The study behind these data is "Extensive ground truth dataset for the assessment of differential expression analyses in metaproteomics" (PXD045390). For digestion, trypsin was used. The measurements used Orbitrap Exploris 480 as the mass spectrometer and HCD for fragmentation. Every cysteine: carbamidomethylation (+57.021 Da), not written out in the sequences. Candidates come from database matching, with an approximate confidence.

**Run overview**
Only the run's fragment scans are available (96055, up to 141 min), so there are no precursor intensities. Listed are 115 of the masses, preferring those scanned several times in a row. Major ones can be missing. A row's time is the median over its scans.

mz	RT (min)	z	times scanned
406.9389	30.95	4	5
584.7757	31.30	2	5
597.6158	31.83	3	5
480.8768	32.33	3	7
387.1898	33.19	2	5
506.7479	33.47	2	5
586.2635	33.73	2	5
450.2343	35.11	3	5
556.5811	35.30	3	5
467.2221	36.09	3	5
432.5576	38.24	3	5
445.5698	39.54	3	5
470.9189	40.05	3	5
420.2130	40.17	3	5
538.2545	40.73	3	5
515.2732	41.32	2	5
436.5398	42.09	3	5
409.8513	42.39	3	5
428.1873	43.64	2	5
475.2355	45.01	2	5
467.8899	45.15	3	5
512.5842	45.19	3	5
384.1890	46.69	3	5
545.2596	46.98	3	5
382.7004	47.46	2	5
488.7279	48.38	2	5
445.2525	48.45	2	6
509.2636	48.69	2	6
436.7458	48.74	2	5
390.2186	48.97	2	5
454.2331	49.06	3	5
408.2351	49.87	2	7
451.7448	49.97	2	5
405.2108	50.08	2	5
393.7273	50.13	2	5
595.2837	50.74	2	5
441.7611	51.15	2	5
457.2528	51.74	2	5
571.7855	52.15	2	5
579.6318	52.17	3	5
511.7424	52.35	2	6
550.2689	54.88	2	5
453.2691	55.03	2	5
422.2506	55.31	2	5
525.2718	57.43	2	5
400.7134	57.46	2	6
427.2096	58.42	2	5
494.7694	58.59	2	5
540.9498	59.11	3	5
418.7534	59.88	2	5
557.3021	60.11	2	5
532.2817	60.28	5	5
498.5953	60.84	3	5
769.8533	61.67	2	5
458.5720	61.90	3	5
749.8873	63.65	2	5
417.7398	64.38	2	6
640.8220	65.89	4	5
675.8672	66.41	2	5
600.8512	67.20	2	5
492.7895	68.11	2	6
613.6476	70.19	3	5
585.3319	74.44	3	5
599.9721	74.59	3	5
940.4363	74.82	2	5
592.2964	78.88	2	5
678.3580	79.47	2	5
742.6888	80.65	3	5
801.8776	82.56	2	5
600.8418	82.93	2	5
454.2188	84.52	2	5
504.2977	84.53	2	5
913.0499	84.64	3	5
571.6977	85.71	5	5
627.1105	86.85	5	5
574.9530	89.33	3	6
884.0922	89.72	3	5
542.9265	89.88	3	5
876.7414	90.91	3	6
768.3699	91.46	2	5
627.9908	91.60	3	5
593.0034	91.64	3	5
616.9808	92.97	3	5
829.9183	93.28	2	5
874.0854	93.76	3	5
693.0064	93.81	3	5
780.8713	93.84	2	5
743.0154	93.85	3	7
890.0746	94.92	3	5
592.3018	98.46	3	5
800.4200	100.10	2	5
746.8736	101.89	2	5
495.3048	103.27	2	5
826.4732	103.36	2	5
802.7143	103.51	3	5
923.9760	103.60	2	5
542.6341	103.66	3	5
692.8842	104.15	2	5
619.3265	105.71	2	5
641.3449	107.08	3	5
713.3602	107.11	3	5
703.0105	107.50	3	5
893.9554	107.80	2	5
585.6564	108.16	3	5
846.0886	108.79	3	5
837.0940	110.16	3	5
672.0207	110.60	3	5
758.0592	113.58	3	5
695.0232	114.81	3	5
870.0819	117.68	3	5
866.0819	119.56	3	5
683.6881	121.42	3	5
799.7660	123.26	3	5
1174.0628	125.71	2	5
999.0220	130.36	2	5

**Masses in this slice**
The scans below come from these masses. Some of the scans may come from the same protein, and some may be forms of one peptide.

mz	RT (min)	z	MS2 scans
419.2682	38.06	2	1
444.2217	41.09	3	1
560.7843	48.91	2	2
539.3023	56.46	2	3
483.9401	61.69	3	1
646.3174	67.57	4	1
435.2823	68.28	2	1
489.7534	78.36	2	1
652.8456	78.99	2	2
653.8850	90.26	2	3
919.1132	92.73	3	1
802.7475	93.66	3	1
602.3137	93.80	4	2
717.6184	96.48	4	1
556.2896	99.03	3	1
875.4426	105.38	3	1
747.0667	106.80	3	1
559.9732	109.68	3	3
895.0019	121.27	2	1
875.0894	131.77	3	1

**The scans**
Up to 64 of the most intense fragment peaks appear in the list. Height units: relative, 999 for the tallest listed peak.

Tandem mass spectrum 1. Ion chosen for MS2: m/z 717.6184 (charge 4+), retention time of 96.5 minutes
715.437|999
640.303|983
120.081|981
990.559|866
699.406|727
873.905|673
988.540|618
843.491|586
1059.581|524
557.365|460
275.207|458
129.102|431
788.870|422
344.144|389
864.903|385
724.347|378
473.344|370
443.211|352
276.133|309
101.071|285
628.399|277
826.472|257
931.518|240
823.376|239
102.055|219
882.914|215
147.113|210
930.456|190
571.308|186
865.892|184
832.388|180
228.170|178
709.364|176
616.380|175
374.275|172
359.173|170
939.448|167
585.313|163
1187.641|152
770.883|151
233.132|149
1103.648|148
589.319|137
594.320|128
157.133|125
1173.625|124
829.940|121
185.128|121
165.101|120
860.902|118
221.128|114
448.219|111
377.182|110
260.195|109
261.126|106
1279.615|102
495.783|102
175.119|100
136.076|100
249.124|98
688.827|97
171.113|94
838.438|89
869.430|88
First choice: SRNEIEAHIDNPAESTIFQSAPTVLK [99%]
Protein: Chemotaxis motility protein (motA, Q1MLF6, Rhizobium johnstonii)
Interpreted peaks: y7 715.437 | b11²⁺ 640.303 | Imm-F 120.081 | y9 990.559 | b16-H2O²⁺ 873.905 | y8 843.491 | y5 557.365 | y1-H2O 129.102 | b14²⁺ 788.870 | b13²⁺ 724.347 | EIEA internal 443.211 | FQ internal 276.133 | Imm-Q 101.071 | y6 628.399 | y8-NH3 826.472 | b15-H2O²⁺ 823.376 | Imm-E 102.055 | b16²⁺ 882.914 | y1 147.113 | b17-H2O²⁺ 930.456 | b15²⁺ 832.388 | b17²⁺ 939.448 | y10 1103.648 | y2 260.195 | b11 1279.615 | y9²⁺ 495.783 | b12²⁺ 688.827

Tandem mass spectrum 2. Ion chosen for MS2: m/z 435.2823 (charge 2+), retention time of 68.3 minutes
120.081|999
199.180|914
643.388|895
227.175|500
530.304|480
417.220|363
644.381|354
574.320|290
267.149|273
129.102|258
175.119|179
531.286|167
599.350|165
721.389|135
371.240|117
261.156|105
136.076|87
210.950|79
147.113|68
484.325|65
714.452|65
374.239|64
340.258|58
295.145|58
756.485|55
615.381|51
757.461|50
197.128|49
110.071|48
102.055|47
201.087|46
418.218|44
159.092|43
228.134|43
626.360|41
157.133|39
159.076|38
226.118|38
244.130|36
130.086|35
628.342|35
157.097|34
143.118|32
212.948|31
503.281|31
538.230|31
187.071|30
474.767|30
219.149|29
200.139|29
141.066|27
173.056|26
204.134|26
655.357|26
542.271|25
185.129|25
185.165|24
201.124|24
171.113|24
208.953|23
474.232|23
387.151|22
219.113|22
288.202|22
First choice: LIIIGNAR [99%]
Protein: Chemotaxis motility protein (motA, Q1MLF6, Rhizobium johnstonii)
Interpreted peaks: a2 199.180 | y6 643.388 | b2 227.175 | y5 530.304 | y4 417.220 | y1 175.119 | b3 340.258 | y6-NH3 626.360 | IG-CO internal 143.118 | IG internal 171.113
Likely co-fragmented peptide: FFAELNK (2+), giving y1 147.113 | y2 261.156 | b2 295.145 | y3 374.239 | y4 503.281 | y5 574.320 | y6 721.389

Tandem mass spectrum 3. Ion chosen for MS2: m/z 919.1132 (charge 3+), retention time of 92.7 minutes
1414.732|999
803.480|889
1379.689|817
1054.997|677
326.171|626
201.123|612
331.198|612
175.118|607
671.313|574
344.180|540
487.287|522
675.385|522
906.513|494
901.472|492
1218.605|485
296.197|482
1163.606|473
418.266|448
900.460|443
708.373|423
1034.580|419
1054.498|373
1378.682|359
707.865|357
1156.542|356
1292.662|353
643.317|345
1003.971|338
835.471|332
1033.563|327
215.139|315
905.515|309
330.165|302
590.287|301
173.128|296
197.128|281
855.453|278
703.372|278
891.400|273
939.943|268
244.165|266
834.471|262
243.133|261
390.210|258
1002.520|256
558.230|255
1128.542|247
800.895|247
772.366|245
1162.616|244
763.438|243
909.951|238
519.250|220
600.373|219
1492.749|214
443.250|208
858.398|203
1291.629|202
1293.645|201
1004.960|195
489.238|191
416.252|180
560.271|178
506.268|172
First choice: unidentified
A peptide near this m/z would explain some peaks: LTELSEEQAAYIGVSPK (2+), giving b2 215.139 | y2 244.165 | y3 331.198 | b3 344.180 | y5 487.287 | y6 600.373 | y7 763.438 | y8 834.471 | y9 905.515 | y10 1033.563 | y11 1162.616 | y13 1378.682

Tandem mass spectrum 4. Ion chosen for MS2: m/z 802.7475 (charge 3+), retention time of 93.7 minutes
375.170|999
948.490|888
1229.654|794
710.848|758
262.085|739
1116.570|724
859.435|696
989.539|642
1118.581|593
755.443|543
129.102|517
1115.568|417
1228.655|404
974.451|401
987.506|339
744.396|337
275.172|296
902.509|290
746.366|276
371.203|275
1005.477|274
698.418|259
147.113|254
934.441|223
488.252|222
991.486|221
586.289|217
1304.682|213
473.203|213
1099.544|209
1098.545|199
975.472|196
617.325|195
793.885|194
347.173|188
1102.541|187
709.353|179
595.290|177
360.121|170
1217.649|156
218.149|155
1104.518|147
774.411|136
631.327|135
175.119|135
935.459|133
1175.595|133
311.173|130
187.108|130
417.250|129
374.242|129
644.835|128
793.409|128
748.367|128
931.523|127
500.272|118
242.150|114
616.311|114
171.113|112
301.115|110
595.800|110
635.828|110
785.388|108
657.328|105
First choice: DVRPYIDDKSVESFGPNLVGAK [50%]; alternatively DVRPYLDDKSVESFGPNLVGAK [50%]
Protein: Solute-binding component of ABC transporter (qatX1, Q1MDF6, Rhizobium johnstonii)
Interpreted peaks, taking the likeliest candidate: b7 859.435 | y10 989.539 | y11 1118.581 | y8 755.443 | y1-H2O 129.102 | b8 974.451 | b6 744.396 | y3 275.172 | y9 902.509 | b3 371.203 | y7 698.418 | y1 147.113 | b10-H2O²⁺ 586.289 | y13 1304.682 | b9 1102.541 | b12²⁺ 709.353 | b10²⁺ 595.290 | y12 1217.649 | y2 218.149 | y15²⁺ 774.411 | b5 631.327 | a2 187.108 | y4 374.242 | b11²⁺ 644.835 | b11-H2O²⁺ 635.828
Likely co-fragmented peptide: M(ox)NIIQQLEAEQAAK (2+), giving b2 262.085 | b3 375.170 | b4 488.252 | b5 616.311 | y6 617.325 | y7 746.366 | y9 987.506 | y10 1115.568 | y11 1228.655

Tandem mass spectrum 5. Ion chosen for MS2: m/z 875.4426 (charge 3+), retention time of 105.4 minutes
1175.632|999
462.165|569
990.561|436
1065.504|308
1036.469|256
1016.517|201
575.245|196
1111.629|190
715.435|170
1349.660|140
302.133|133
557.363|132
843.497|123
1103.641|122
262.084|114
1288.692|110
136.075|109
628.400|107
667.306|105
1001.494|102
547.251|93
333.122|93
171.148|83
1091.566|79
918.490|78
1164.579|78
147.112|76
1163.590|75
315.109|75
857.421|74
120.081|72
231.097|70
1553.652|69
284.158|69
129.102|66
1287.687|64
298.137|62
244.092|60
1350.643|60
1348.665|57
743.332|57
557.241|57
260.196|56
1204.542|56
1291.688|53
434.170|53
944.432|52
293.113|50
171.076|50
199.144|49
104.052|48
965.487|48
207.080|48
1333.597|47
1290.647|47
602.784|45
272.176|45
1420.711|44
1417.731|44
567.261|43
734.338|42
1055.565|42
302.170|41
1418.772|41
Relative to scan 1, this peptide measures about 243.14 Da lighter. The peaks in common include that scan's y1, y2, y5, y6, y7, y8, y9 and y10. Moved by the same mass, divided by the ion's charge: that scan's b11 to 1036.469 (b9 here), b12²⁺ to 567.261 (b10²⁺ here), b13²⁺ to 602.784 (b11²⁺ here), b14²⁺ to 667.306 (b12²⁺ here).
First choice: NEIEAHIDNPAESTIFQSAPTVLK [99%]
Protein: Chemotaxis motility protein (motA, Q1MLF6, Rhizobium johnstonii)
Interpreted peaks: y9 990.561 | b9 1036.469 | y7 715.435 | y5 557.363 | y8 843.497 | y10 1103.641 | y6 628.400 | b12²⁺ 667.306 | y1 147.112 | Imm-F 120.081 | STI-H2O internal 284.158 | y1-H2O 129.102 | PAE internal 298.137 | b2 244.092 | y2 260.196 | b11 1204.542 | b12 1333.597 | b11²⁺ 602.784 | b10²⁺ 567.261 | STI internal 302.170

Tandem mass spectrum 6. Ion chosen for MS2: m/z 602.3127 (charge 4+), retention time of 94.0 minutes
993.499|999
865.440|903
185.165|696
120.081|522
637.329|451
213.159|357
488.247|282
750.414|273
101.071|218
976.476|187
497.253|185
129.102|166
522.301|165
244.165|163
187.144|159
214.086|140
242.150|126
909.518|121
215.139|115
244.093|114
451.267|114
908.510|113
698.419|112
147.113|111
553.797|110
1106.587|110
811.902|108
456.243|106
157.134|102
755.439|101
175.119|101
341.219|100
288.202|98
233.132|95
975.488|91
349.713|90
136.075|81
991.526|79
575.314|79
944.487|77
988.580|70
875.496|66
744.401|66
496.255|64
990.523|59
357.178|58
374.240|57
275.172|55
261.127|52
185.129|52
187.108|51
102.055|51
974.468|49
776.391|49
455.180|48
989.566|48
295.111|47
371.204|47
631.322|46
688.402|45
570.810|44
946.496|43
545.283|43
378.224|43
First choice: DVRPYIDDKSVESFGPNLVGAK [45%]; alternatively DVRPYLDDKSVESFGPNLVGAK [45%]
Protein: Solute-binding component of ABC transporter (qatX1, Q1MDF6, Rhizobium johnstonii)
Interpreted peaks, taking the likeliest candidate: Imm-F 120.081 | y1-H2O 129.102 | y5²⁺ 244.165 | y7 698.419 | y1 147.113 | y8 755.439 | y7²⁺ 349.713 | Imm-Y 136.075 | b6 744.401 | y4 374.240 | y3 275.172 | a2 187.108 | Imm-E 102.055 | b3 371.204 | b5 631.322 | y8²⁺ 378.224

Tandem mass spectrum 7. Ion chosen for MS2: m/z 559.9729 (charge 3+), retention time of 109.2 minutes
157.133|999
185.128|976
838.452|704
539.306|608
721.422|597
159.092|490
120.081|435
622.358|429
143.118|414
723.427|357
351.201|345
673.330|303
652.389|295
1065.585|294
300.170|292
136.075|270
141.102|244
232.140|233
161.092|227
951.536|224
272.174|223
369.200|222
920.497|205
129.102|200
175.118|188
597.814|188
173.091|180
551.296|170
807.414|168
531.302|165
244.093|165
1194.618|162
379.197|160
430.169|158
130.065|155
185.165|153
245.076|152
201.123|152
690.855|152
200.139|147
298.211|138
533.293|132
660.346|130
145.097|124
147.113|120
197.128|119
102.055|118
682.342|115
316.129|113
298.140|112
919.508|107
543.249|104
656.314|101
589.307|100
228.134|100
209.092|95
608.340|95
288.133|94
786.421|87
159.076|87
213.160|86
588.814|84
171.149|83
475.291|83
First choice: ALLWENIDALGLHGR [99%]
Protein: 16S rRNA (Guanine(966)-N(2))-methyltransferase RsmD (RL0893, Q1MKW4, Rhizobium johnstonii)
Interpreted peaks: a2 157.133 | b2 185.128 | y8 838.452 | y5 539.306 | Imm-W 159.092 | y7 723.427 | y6 652.389 | y10 1065.585 | LW internal 300.170 | y2 232.140 | y9 951.536 | LW-CO internal 272.174 | y3 369.200 | y1 175.118 | y11²⁺ 597.814 | EN internal 244.093 | y11 1194.618 | WEN internal 430.169 | y12²⁺ 690.855 | NI-CO internal 200.139 | b3 298.211 | y10²⁺ 533.293 | Imm-E 102.055 | y12-NH3²⁺ 682.342 | WE internal 316.129 | y11-NH3²⁺ 589.307 | NI internal 228.134 | WE-CO internal 288.133 | y11-H2O²⁺ 588.814

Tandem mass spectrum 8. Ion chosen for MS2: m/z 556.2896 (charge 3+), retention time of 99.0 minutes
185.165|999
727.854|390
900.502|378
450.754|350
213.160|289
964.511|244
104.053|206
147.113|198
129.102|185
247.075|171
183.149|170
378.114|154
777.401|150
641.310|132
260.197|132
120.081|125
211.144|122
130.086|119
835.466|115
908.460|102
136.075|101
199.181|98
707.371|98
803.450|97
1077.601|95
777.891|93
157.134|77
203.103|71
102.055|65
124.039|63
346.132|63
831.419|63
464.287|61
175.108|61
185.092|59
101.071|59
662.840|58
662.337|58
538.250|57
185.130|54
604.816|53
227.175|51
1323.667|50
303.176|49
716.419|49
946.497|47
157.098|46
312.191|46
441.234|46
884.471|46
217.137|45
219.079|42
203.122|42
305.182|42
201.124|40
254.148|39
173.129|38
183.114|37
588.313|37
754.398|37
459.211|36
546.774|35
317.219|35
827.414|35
First choice: LVMDMIEKNEFGLK [99%]
Protein: Solute-binding component of ABC transporter (qatX1, Q1MDF6, Rhizobium johnstonii)
Interpreted peaks: a2 185.165 | y12²⁺ 727.854 | b2 213.160 | y8 964.511 | Imm-M 104.053 | y1 147.113 | y1-H2O 129.102 | MD internal 247.075 | MDM internal 378.114 | y2 260.197 | Imm-F 120.081 | y1-NH3 130.086 | y7 835.466 | y6 707.371 | y9 1077.601 | Imm-E 102.055 | y4 464.287 | y11²⁺+i 662.840 | y11²⁺ 662.337 | y10²⁺ 604.816 | y11 1323.667 | y8-H2O 946.497 | MD-CO internal 219.079 | y3 317.219

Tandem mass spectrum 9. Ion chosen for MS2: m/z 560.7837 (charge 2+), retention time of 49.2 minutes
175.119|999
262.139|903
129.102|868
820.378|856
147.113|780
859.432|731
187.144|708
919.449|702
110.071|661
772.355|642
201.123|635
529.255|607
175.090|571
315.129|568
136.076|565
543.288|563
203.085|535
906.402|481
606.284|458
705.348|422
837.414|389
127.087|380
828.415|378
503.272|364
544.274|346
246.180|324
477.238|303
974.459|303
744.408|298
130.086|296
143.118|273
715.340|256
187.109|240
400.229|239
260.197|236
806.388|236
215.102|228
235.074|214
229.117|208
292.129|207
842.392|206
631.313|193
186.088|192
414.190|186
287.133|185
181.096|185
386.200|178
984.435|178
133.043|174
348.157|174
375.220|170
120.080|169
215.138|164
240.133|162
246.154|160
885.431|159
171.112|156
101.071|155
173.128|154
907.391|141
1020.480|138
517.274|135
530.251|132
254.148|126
First choice: DVRPYIDDK [50%]; alternatively DVRPYLDDK [50%]
Protein: Solute-binding component of ABC transporter (qatX1, Q1MDF6, Rhizobium johnstonii)
Interpreted peaks, taking the likeliest candidate: y2 262.139 | y1-H2O 129.102 | y1 147.113 | b7 859.432 | Imm-Y 136.076 | y8²⁺ 503.272 | b8 974.459 | b6 744.408 | y1-NH3 130.086 | a2 187.109 | b2 215.102 | b5 631.313
Likely co-fragmented peptide: AMVDVESGSAR (2+), giving y1 175.119 | b2 203.085 | y2 246.154 | y5 477.238 | y6 606.284 | y7 705.348 | y8 820.378 | y9 919.449

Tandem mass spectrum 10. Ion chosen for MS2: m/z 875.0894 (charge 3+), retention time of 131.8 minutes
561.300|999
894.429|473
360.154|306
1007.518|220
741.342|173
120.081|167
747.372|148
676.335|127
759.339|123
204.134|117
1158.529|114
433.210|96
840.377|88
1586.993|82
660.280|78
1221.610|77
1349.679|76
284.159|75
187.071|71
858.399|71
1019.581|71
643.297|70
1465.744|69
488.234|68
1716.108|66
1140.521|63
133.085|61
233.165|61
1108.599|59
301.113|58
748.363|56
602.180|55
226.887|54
First choice: DATDLGSVGNLDPFDVLFADPPYGK [90%]
Protein: 16S rRNA (Guanine(966)-N(2))-methyltransferase RsmD (RL0893, Q1MKW4, Rhizobium johnstonii)
Interpreted peaks: y5 561.300 | y8 894.429 | DPF internal 360.154 | y9 1007.518 | b8-H2O 741.342 | Imm-F 120.081 | y7 747.372 | y6 676.335 | b8 759.339 | y2 204.134 | b12 1158.529 | b7 660.280 | y11 1221.610 | b2 187.071 | y13 1465.744 | b12-H2O 1140.521

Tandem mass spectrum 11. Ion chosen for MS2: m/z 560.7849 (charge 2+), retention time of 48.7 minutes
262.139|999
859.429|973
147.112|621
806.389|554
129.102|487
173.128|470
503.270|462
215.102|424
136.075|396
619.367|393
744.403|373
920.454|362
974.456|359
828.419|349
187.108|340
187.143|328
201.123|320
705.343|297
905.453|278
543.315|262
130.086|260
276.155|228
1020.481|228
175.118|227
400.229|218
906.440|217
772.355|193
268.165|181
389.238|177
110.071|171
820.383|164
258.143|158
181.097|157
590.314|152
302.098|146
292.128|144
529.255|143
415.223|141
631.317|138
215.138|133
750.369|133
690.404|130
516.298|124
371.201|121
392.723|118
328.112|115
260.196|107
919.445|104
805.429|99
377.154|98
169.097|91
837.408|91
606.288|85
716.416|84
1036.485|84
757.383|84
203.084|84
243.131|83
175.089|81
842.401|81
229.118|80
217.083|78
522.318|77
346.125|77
First choice: DVRPYIDDK [50%]; alternatively DVRPYLDDK [50%]
Protein: Solute-binding component of ABC transporter (qatX1, Q1MDF6, Rhizobium johnstonii)
Interpreted peaks, taking the likeliest candidate: y2 262.139 | b7 859.429 | y1 147.112 | y1-H2O 129.102 | y8²⁺ 503.270 | b2 215.102 | Imm-Y 136.075 | b6 744.403 | b8 974.456 | a2 187.108 | y1-NH3 130.086 | b5 631.317 | y6 750.369 | b3 371.201 | b7-NH3 842.401
Likely co-fragmented peptide: VDVTDAAATEK (2+), giving y2 276.155 | y6 590.314 | y7 705.343 | y8 806.389 | y9 905.453 | y10 1020.481

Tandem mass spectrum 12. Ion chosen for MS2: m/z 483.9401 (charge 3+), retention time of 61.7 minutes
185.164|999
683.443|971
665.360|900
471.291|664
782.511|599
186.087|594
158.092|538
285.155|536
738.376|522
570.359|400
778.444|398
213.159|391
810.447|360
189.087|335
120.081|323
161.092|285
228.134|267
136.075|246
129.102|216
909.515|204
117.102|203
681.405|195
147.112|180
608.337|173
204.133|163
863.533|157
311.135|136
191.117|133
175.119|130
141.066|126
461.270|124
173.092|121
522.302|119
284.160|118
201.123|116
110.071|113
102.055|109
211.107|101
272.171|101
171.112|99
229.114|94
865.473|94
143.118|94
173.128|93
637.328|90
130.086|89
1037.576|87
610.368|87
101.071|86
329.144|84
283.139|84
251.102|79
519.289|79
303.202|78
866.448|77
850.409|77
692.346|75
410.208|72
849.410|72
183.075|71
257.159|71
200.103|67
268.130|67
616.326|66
First choice: LVEAGAVEAAHVVGK [99%]
Protein: Prevent host death protein, Phd antitoxin (pRL110044, Q1M6Z3, Rhizobium johnstonii)
Interpreted peaks: a2 185.164 | b2 213.159 | y8 810.447 | GAV internal 228.134 | y1-H2O 129.102 | y9 909.515 | y7 681.405 | y1 147.112 | y2 204.133 | y5-NH3 522.302 | Imm-H 110.071 | Imm-E 102.055 | y1-NH3 130.086 | y11 1037.576 | y6 610.368 | EAGA internal 329.144 | y11²⁺ 519.289 | y3 303.202 | AGA internal 200.103
Likely co-fragmented peptide: TSIGFGASVK (2+), giving b2 189.087 | y5 461.270 | y6 608.337 | y7 665.360 | y8 778.444 | y9 865.473

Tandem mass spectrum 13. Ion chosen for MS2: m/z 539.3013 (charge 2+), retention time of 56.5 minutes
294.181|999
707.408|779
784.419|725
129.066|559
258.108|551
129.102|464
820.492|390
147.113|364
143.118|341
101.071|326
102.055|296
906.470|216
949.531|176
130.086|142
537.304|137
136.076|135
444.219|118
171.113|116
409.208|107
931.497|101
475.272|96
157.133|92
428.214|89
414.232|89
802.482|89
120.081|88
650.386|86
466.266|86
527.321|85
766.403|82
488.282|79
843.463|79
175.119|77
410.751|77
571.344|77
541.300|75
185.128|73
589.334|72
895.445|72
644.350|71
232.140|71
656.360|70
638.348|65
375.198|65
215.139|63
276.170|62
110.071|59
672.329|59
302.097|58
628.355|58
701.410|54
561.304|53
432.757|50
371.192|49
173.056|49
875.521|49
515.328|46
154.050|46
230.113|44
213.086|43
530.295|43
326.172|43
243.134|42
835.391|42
First choice: GAELGIKDFK [99%]
Protein: Solute-binding component of ABC transporter (qatX1, Q1MDF6, Rhizobium johnstonii)
Interpreted peaks: y2 294.181 | y6 707.408 | b8 784.419 | b2 129.066 | b3 258.108 | y1-H2O 129.102 | y7 820.492 | y1 147.113 | LG-CO internal 143.118 | a2 101.071 | Imm-E 102.055 | y8 949.531 | y1-NH3 130.086 | y4 537.304 | LG internal 171.113 | y3 409.208 | y8²⁺ 475.272 | b5 428.214 | GIKD internal 414.232 | y7-H2O 802.482 | Imm-F 120.081 | y5 650.386 | y8-H2O²⁺ 466.266 | b8-H2O 766.403 | y7²⁺ 410.751 | b6 541.300 | EL-CO internal 215.139 | y2-H2O 276.170 | b4 371.192 | a3 230.113 | precursor-H2O²⁺ 530.295 | EL internal 243.134
Likely co-fragmented peptide: KVETLPDDQTLAER (3+), giving y1 175.119 | y3 375.198 | y4 488.282 | b5 571.344 | y5 589.334

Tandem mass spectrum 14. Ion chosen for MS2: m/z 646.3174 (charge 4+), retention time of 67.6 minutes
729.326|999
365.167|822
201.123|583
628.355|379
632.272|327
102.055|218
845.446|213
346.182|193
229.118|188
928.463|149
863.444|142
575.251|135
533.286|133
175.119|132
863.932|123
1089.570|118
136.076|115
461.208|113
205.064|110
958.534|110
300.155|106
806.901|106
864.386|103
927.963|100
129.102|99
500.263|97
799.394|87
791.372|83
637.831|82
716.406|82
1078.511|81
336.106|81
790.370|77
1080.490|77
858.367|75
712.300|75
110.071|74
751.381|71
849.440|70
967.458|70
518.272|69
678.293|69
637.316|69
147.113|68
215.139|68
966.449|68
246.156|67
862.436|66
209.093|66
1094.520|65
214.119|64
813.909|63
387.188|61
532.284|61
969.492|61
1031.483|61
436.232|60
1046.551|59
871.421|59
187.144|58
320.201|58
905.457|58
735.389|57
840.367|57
First choice: DIAAHKDNLDGKIYGIEPGNDGNR [90%]
Protein: a variant or close relative of Solute-binding component of ABC transporter (qatX1, Q1MDF6, Rhizobium johnstonii)
Interpreted peaks: y7 729.326 | y7²⁺ 365.167 | a2 201.123 | y6 632.272 | Imm-E 102.055 | y3 346.182 | b2 229.118 | y5 575.251 | y1 175.119 | Imm-Y 136.076 | y4 461.208 | b3 300.155 | y8 858.367 | y7-NH3 712.300 | Imm-H 110.071

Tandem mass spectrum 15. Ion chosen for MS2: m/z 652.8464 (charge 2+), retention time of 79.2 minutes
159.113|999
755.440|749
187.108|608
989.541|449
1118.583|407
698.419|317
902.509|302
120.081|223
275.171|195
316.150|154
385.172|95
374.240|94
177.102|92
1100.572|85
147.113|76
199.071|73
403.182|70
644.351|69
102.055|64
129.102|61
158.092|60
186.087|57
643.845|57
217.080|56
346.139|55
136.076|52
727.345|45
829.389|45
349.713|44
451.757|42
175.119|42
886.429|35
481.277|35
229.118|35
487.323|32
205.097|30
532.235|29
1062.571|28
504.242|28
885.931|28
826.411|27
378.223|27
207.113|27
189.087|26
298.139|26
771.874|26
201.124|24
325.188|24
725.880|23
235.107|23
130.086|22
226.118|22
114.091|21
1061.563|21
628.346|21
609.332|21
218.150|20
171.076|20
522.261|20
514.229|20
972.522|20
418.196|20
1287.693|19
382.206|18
First choice: SVESFGPNLVGAK [99%]
Protein: Solute-binding component of ABC transporter (qatX1, Q1MDF6, Rhizobium johnstonii)
Interpreted peaks: a2 159.113 | y8 755.440 | b2 187.108 | y10 989.541 | y11 1118.583 | y7 698.419 | y9 902.509 | Imm-F 120.081 | y3 275.171 | b3 316.150 | b4-H2O 385.172 | y4 374.240 | FG-CO internal 177.102 | y11-H2O 1100.572 | y1 147.113 | ES-H2O internal 199.071 | b4 403.182 | precursor-H2O²⁺+i 644.351 | Imm-E 102.055 | y1-H2O 129.102 | precursor-H2O²⁺ 643.845 | ES internal 217.080 | y7²⁺ 349.713 | y9²⁺ 451.757 | PNLVG internal 481.277 | VE internal 229.118 | y5 487.323 | FG internal 205.097 | b5-H2O 532.235 | y8²⁺ 378.223 | SF-CO internal 207.113 | ES-CO internal 189.087 | b3-H2O 298.139 | y2-NH3 201.124 | PNL internal 325.188 | SF internal 235.107 | y1-NH3 130.086 | y12²⁺ 609.332 | y2 218.150 | y10-NH3 972.522 | GPNL internal 382.206

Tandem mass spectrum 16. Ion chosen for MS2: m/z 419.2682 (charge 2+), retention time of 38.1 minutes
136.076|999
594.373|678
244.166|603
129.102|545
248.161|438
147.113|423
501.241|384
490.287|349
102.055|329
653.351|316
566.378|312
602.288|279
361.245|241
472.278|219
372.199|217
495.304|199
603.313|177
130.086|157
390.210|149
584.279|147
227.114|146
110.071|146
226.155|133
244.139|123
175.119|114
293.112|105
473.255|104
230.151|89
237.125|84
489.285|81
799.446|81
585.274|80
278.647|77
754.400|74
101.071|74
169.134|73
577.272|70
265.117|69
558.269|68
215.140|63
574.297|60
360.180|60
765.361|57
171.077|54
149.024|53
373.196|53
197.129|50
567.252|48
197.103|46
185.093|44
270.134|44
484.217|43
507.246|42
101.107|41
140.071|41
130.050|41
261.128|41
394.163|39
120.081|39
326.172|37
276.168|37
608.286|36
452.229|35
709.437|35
First choice: GRPLAVPK [90%]
Protein: 16S rRNA (Guanine(966)-N(2))-methyltransferase RsmD (RL0893, Q1MKW4, Rhizobium johnstonii)
Interpreted peaks: b6 594.373 | y2 244.166 | y1-H2O 129.102 | y1 147.113 | a6 566.378 | b5 495.304 | y1-NH3 130.086 | y2-H2O 226.155 | b2-NH3 197.103 | Imm-K 101.107

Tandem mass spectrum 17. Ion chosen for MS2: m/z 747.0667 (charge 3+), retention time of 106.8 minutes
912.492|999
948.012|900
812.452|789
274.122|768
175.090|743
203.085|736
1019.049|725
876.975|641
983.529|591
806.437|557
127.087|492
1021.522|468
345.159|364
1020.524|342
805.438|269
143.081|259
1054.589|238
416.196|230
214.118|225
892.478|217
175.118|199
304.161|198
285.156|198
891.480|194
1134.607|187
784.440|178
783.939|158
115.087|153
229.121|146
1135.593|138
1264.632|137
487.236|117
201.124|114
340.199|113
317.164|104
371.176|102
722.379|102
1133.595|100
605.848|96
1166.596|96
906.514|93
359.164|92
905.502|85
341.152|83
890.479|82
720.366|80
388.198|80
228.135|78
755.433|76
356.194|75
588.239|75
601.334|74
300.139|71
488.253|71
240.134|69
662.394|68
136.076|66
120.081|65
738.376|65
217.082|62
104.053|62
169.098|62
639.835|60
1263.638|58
First choice: AMAAAAEGGWLRPGAIAVLEER [90%]
Protein: 16S rRNA (Guanine(966)-N(2))-methyltransferase RsmD (RL0893, Q1MKW4, Rhizobium johnstonii)
Interpreted peaks: y17²⁺ 912.492 | y18²⁺ 948.012 | y15²⁺ 812.452 | b3 274.122 | a2 175.090 | b2 203.085 | y20²⁺ 1019.049 | y16²⁺ 876.975 | y19²⁺ 983.529 | b4 345.159 | AA internal 143.081 | y10 1054.589 | b5 416.196 | AAA internal 214.118 | y1 175.118 | y2 304.161 | AAAA internal 285.156 | y14²⁺+i 784.440 | y14²⁺ 783.939 | AA-CO internal 115.087 | b13-H2O 1264.632 | b6 487.236 | a4 317.164 | y11²⁺ 605.848 | a5 388.198 | y13²⁺ 755.433 | y12²⁺ 662.394 | Imm-M 104.053

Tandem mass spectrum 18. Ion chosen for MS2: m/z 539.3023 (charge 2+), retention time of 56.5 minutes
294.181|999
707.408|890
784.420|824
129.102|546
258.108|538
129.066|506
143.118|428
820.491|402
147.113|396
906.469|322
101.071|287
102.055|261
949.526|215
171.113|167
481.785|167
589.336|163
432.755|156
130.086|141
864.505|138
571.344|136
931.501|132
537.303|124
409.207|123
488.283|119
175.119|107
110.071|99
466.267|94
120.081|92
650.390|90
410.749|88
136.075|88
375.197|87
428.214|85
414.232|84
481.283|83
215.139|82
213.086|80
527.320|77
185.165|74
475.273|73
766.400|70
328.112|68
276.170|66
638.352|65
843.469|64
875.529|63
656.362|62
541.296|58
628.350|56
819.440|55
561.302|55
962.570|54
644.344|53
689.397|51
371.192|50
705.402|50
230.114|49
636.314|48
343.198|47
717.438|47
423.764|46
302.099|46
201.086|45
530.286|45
The same precursor as scan 13 and at about the same time. Shared peaks include scan 13's y3, y4, y5, y6, y7, y7²⁺, y8 and y8²⁺.
First choice: GAELGIKDFK [99%]
Protein: Solute-binding component of ABC transporter (qatX1, Q1MDF6, Rhizobium johnstonii)
Interpreted peaks: y2 294.181 | y6 707.408 | b8 784.420 | y1-H2O 129.102 | b3 258.108 | b2 129.066 | LG-CO internal 143.118 | y7 820.491 | y1 147.113 | a2 101.071 | Imm-E 102.055 | y8 949.526 | LG internal 171.113 | y1-NH3 130.086 | y4 537.303 | y3 409.207 | y8-H2O²⁺ 466.267 | Imm-F 120.081 | y5 650.390 | y7²⁺ 410.749 | b5 428.214 | GIKD internal 414.232 | y8²⁺ 475.273 | y2-H2O 276.170 | b6 541.296 | y6-H2O 689.397 | b4 371.192 | a3 230.114 | a4 343.198 | AE internal 201.086

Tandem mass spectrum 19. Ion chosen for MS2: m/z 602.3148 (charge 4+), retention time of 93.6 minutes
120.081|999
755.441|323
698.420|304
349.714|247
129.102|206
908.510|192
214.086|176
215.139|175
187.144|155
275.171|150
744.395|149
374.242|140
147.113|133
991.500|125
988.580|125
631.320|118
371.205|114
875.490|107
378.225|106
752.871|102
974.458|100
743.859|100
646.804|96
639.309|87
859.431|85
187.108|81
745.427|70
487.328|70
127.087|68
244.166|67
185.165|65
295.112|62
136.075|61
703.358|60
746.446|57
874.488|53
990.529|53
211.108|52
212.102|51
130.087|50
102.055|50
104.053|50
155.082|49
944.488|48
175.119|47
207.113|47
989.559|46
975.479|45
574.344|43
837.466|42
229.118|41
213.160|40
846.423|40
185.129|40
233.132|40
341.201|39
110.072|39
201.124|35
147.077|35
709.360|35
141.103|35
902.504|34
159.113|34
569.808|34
First choice: DVRPYIDDKSVESFGPNLVGAK [50%]; alternatively DVRPYLDDKSVESFGPNLVGAK [50%]
Protein: Solute-binding component of ABC transporter (qatX1, Q1MDF6, Rhizobium johnstonii)
Interpreted peaks, taking the likeliest candidate: Imm-F 120.081 | y8 755.441 | y7 698.420 | y7²⁺ 349.714 | y1-H2O 129.102 | y3 275.171 | y4 374.242 | y1 147.113 | b5 631.320 | b3 371.205 | y8²⁺ 378.225 | b13²⁺ 752.871 | b8 974.458 | b13-H2O²⁺ 743.859 | b7 859.431 | a2 187.108 | y5 487.328 | GP-CO internal 127.087 | y5²⁺ 244.166 | LV-CO internal 185.165 | Imm-Y 136.075 | PN internal 212.102 | y1-NH3 130.087 | Imm-E 102.055 | GP internal 155.082 | ID internal 229.118 | LV internal 213.160 | y7-NH3²⁺ 341.201 | y2-NH3 201.124 | b12²⁺ 709.360 | y9 902.504

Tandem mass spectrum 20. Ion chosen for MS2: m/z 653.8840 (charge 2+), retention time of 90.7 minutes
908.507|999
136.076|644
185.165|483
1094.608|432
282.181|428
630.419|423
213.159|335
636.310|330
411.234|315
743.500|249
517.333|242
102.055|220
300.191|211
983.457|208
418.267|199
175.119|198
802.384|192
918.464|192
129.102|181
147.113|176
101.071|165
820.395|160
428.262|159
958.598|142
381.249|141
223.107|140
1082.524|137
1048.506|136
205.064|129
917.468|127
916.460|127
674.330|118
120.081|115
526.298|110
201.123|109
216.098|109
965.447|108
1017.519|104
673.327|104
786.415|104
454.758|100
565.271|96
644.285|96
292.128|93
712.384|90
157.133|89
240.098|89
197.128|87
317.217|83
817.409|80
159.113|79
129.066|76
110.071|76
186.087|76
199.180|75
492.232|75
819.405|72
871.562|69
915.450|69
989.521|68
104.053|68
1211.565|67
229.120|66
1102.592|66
First choice: VLSVPVTYTSLK [90%]
Protein: Solute-binding component of ABC transporter (qatX1, Q1MDF6, Rhizobium johnstonii)
Interpreted peaks: y8 908.507 | Imm-Y 136.076 | a2 185.165 | y10 1094.608 | b3-H2O 282.181 | b2 213.159 | b3 300.191 | y1-H2O 129.102 | y1 147.113 | b4-H2O 381.249 | y8²⁺ 454.758 | y6 712.384
Likely co-fragmented peptide: AIHQDAPSYVEQSTESQILVTGIK (4+), giving y3 317.217 | y4 418.267 | y5 517.333 | b5 565.271 | y6 630.419 | b6 636.310 | y7 743.500 | b8 820.395 | y8 871.562 | y9 958.598 | b9 983.457 | b10 1082.524 | b11 1211.565

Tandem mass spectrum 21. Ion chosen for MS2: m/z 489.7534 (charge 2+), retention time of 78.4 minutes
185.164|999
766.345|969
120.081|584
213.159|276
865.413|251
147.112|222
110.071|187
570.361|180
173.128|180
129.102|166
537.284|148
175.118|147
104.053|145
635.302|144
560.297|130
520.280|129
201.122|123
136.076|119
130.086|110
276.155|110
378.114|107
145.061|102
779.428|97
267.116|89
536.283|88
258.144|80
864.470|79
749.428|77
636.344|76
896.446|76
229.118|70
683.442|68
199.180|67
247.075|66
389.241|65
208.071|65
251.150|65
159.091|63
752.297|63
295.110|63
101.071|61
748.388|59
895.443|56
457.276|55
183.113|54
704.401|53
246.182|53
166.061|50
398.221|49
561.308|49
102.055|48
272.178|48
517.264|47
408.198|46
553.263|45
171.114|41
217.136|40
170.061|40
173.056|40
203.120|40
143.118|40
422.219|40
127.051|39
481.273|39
Against scan 8, the neutral mass is about 688.35 Da lighter. The peaks in common include that scan's b2 and y1. Shifted by that mass: scan 8's y8 to 276.155 (y2 here), y9 to 389.241 (y3 here), y11 to 635.302 (y5 here).
First choice: LVMDMIEK [99%]
Protein: Solute-binding component of ABC transporter (qatX1, Q1MDF6, Rhizobium johnstonii)
Interpreted peaks: a2 185.164 | y6 766.345 | b2 213.159 | y7 865.413 | y1 147.112 | y1-H2O 129.102 | Imm-M 104.053 | y5 635.302 | y4 520.280 | y1-NH3 130.086 | y2 276.155 | MDM internal 378.114 | y2-H2O 258.144 | MD internal 247.075 | y3 389.241 | Imm-E 102.055

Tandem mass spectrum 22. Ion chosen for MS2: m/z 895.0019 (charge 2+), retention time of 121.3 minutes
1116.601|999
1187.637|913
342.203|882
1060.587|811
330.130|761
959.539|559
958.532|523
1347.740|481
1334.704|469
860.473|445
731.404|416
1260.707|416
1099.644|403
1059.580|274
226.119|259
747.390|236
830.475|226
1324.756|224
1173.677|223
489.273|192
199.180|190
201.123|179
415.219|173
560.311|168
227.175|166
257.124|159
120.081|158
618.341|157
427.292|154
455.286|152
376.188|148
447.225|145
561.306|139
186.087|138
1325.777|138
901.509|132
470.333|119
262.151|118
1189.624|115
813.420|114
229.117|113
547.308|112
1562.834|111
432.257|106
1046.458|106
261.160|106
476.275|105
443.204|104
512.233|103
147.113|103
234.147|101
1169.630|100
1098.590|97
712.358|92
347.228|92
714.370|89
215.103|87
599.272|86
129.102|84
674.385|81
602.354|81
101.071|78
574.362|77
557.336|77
First choice: ILDLFAGTGAVGLEAVSR [90%]
Protein: 16S rRNA (Guanine(966)-N(2))-methyltransferase RsmD (RL0893, Q1MKW4, Rhizobium johnstonii)
Interpreted peaks: y12 1116.601 | y13 1187.637 | b3 342.203 | y10+i 959.539 | y10 958.532 | y14 1334.704 | y7 731.404 | y11 1059.580 | y8 830.475 | LDLF internal 489.273 | a2 199.180 | LD-CO internal 201.123 | b2 227.175 | Imm-F 120.081 | a4 427.292 | b4 455.286 | DLF internal 376.188 | DLFA internal 447.225 | y9 901.509 | y2 262.151 | LD internal 229.117 | y4 432.257 | LF internal 261.160 | y13-H2O 1169.630 | y12-H2O 1098.590 | y6 674.385 | b5 602.354 | a5 574.362

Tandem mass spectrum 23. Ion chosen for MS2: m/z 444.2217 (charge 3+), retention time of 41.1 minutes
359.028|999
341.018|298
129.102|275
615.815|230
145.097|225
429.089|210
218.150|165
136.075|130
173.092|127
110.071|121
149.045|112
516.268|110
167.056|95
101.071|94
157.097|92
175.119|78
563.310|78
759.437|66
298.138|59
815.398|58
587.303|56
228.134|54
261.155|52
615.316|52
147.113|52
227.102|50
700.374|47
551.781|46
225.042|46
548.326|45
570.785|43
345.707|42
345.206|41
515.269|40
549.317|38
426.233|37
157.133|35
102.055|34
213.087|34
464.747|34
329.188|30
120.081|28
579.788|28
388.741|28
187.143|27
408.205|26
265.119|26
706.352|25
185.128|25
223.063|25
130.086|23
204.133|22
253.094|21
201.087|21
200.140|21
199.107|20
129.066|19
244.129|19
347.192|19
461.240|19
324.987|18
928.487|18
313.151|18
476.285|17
First choice: TAETIDHSTLSR [90%]
Protein: Prevent host death protein, Phd antitoxin (pRL110044, Q1M6Z3, Rhizobium johnstonii)
Interpreted peaks: a2 145.097 | b2 173.092 | Imm-H 110.071 | b5 516.268 | y1 175.119 | y5 563.310 | y7 815.398 | y11²⁺ 615.316 | y6 700.374 | y10-H2O²⁺ 570.785 | y9²⁺ 515.269 | Imm-E 102.055 | y8²⁺ 464.747 | y10²⁺ 579.788 | y7²⁺ 408.205 | y8 928.487 | y4 476.285

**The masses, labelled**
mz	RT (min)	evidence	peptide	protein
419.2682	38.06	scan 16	GRPLAVPK	16S rRNA (Guanine(966)-N(2))-methyltransferase RsmD (Q1MKW4)
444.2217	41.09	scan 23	TAETIDHSTLSR	Prevent host death protein, Phd antitoxin (Q1M6Z3)
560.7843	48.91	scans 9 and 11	DVRPYIDDK (I or L uncertain)	qatX1
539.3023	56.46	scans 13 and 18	GAELGIKDFK	qatX1
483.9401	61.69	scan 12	LVEAGAVEAAHVVGK	Prevent host death protein, Phd antitoxin (Q1M6Z3)
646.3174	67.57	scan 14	DIAAHKDNLDGKIYGIEPGNDGNR	a variant or close relative of qatX1
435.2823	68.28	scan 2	LIIIGNAR	motA
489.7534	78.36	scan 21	LVMDMIEK	qatX1
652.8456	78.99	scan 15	SVESFGPNLVGAK	qatX1
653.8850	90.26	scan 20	VLSVPVTYTSLK	qatX1
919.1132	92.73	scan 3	no label	-
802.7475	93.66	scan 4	DVRPYIDDKSVESFGPNLVGAK (I or L uncertain)	qatX1
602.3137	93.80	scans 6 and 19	DVRPYIDDKSVESFGPNLVGAK (I or L uncertain)	qatX1
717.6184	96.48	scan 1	SRNEIEAHIDNPAESTIFQSAPTVLK	motA
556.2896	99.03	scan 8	LVMDMIEKNEFGLK	qatX1
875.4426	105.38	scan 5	NEIEAHIDNPAESTIFQSAPTVLK	motA
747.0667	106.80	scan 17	AMAAAAEGGWLRPGAIAVLEER	16S rRNA (Guanine(966)-N(2))-methyltransferase RsmD (Q1MKW4)
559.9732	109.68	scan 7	ALLWENIDALGLHGR	16S rRNA (Guanine(966)-N(2))-methyltransferase RsmD (Q1MKW4)
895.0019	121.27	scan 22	ILDLFAGTGAVGLEAVSR	16S rRNA (Guanine(966)-N(2))-methyltransferase RsmD (Q1MKW4)
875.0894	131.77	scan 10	DATDLGSVGNLDPFDVLFADPPYGK	16S rRNA (Guanine(966)-N(2))-methyltransferase RsmD (Q1MKW4)

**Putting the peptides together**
- Scans 1, 2 and 5: 3 peptides of Chemotaxis motility protein (motA, Q1MLF6, Rhizobium johnstonii). These scans cover residues 93-118 and 132-139 of its 290 residues.
- Scans 4, 6, 8, 9, 11, 13, 14, 15, 18, 19, 20 and 21: 8 peptides of Solute-binding component of ABC transporter (qatX1, Q1MDF6, Rhizobium johnstonii) or of its close relatives.
- Scans 7, 10, 16, 17 and 22: 5 peptides of 16S rRNA (Guanine(966)-N(2))-methyltransferase RsmD (RL0893, Q1MKW4, Rhizobium johnstonii). These scans cover residues 10-17, 49-66, 82-96, 103-127 and 133-154 of its 186 residues.
- Scans 12 and 23: 2 peptides of Prevent host death protein, Phd antitoxin (pRL110044, Q1M6Z3, Rhizobium johnstonii). These scans cover residues 2-28 of its 154 residues.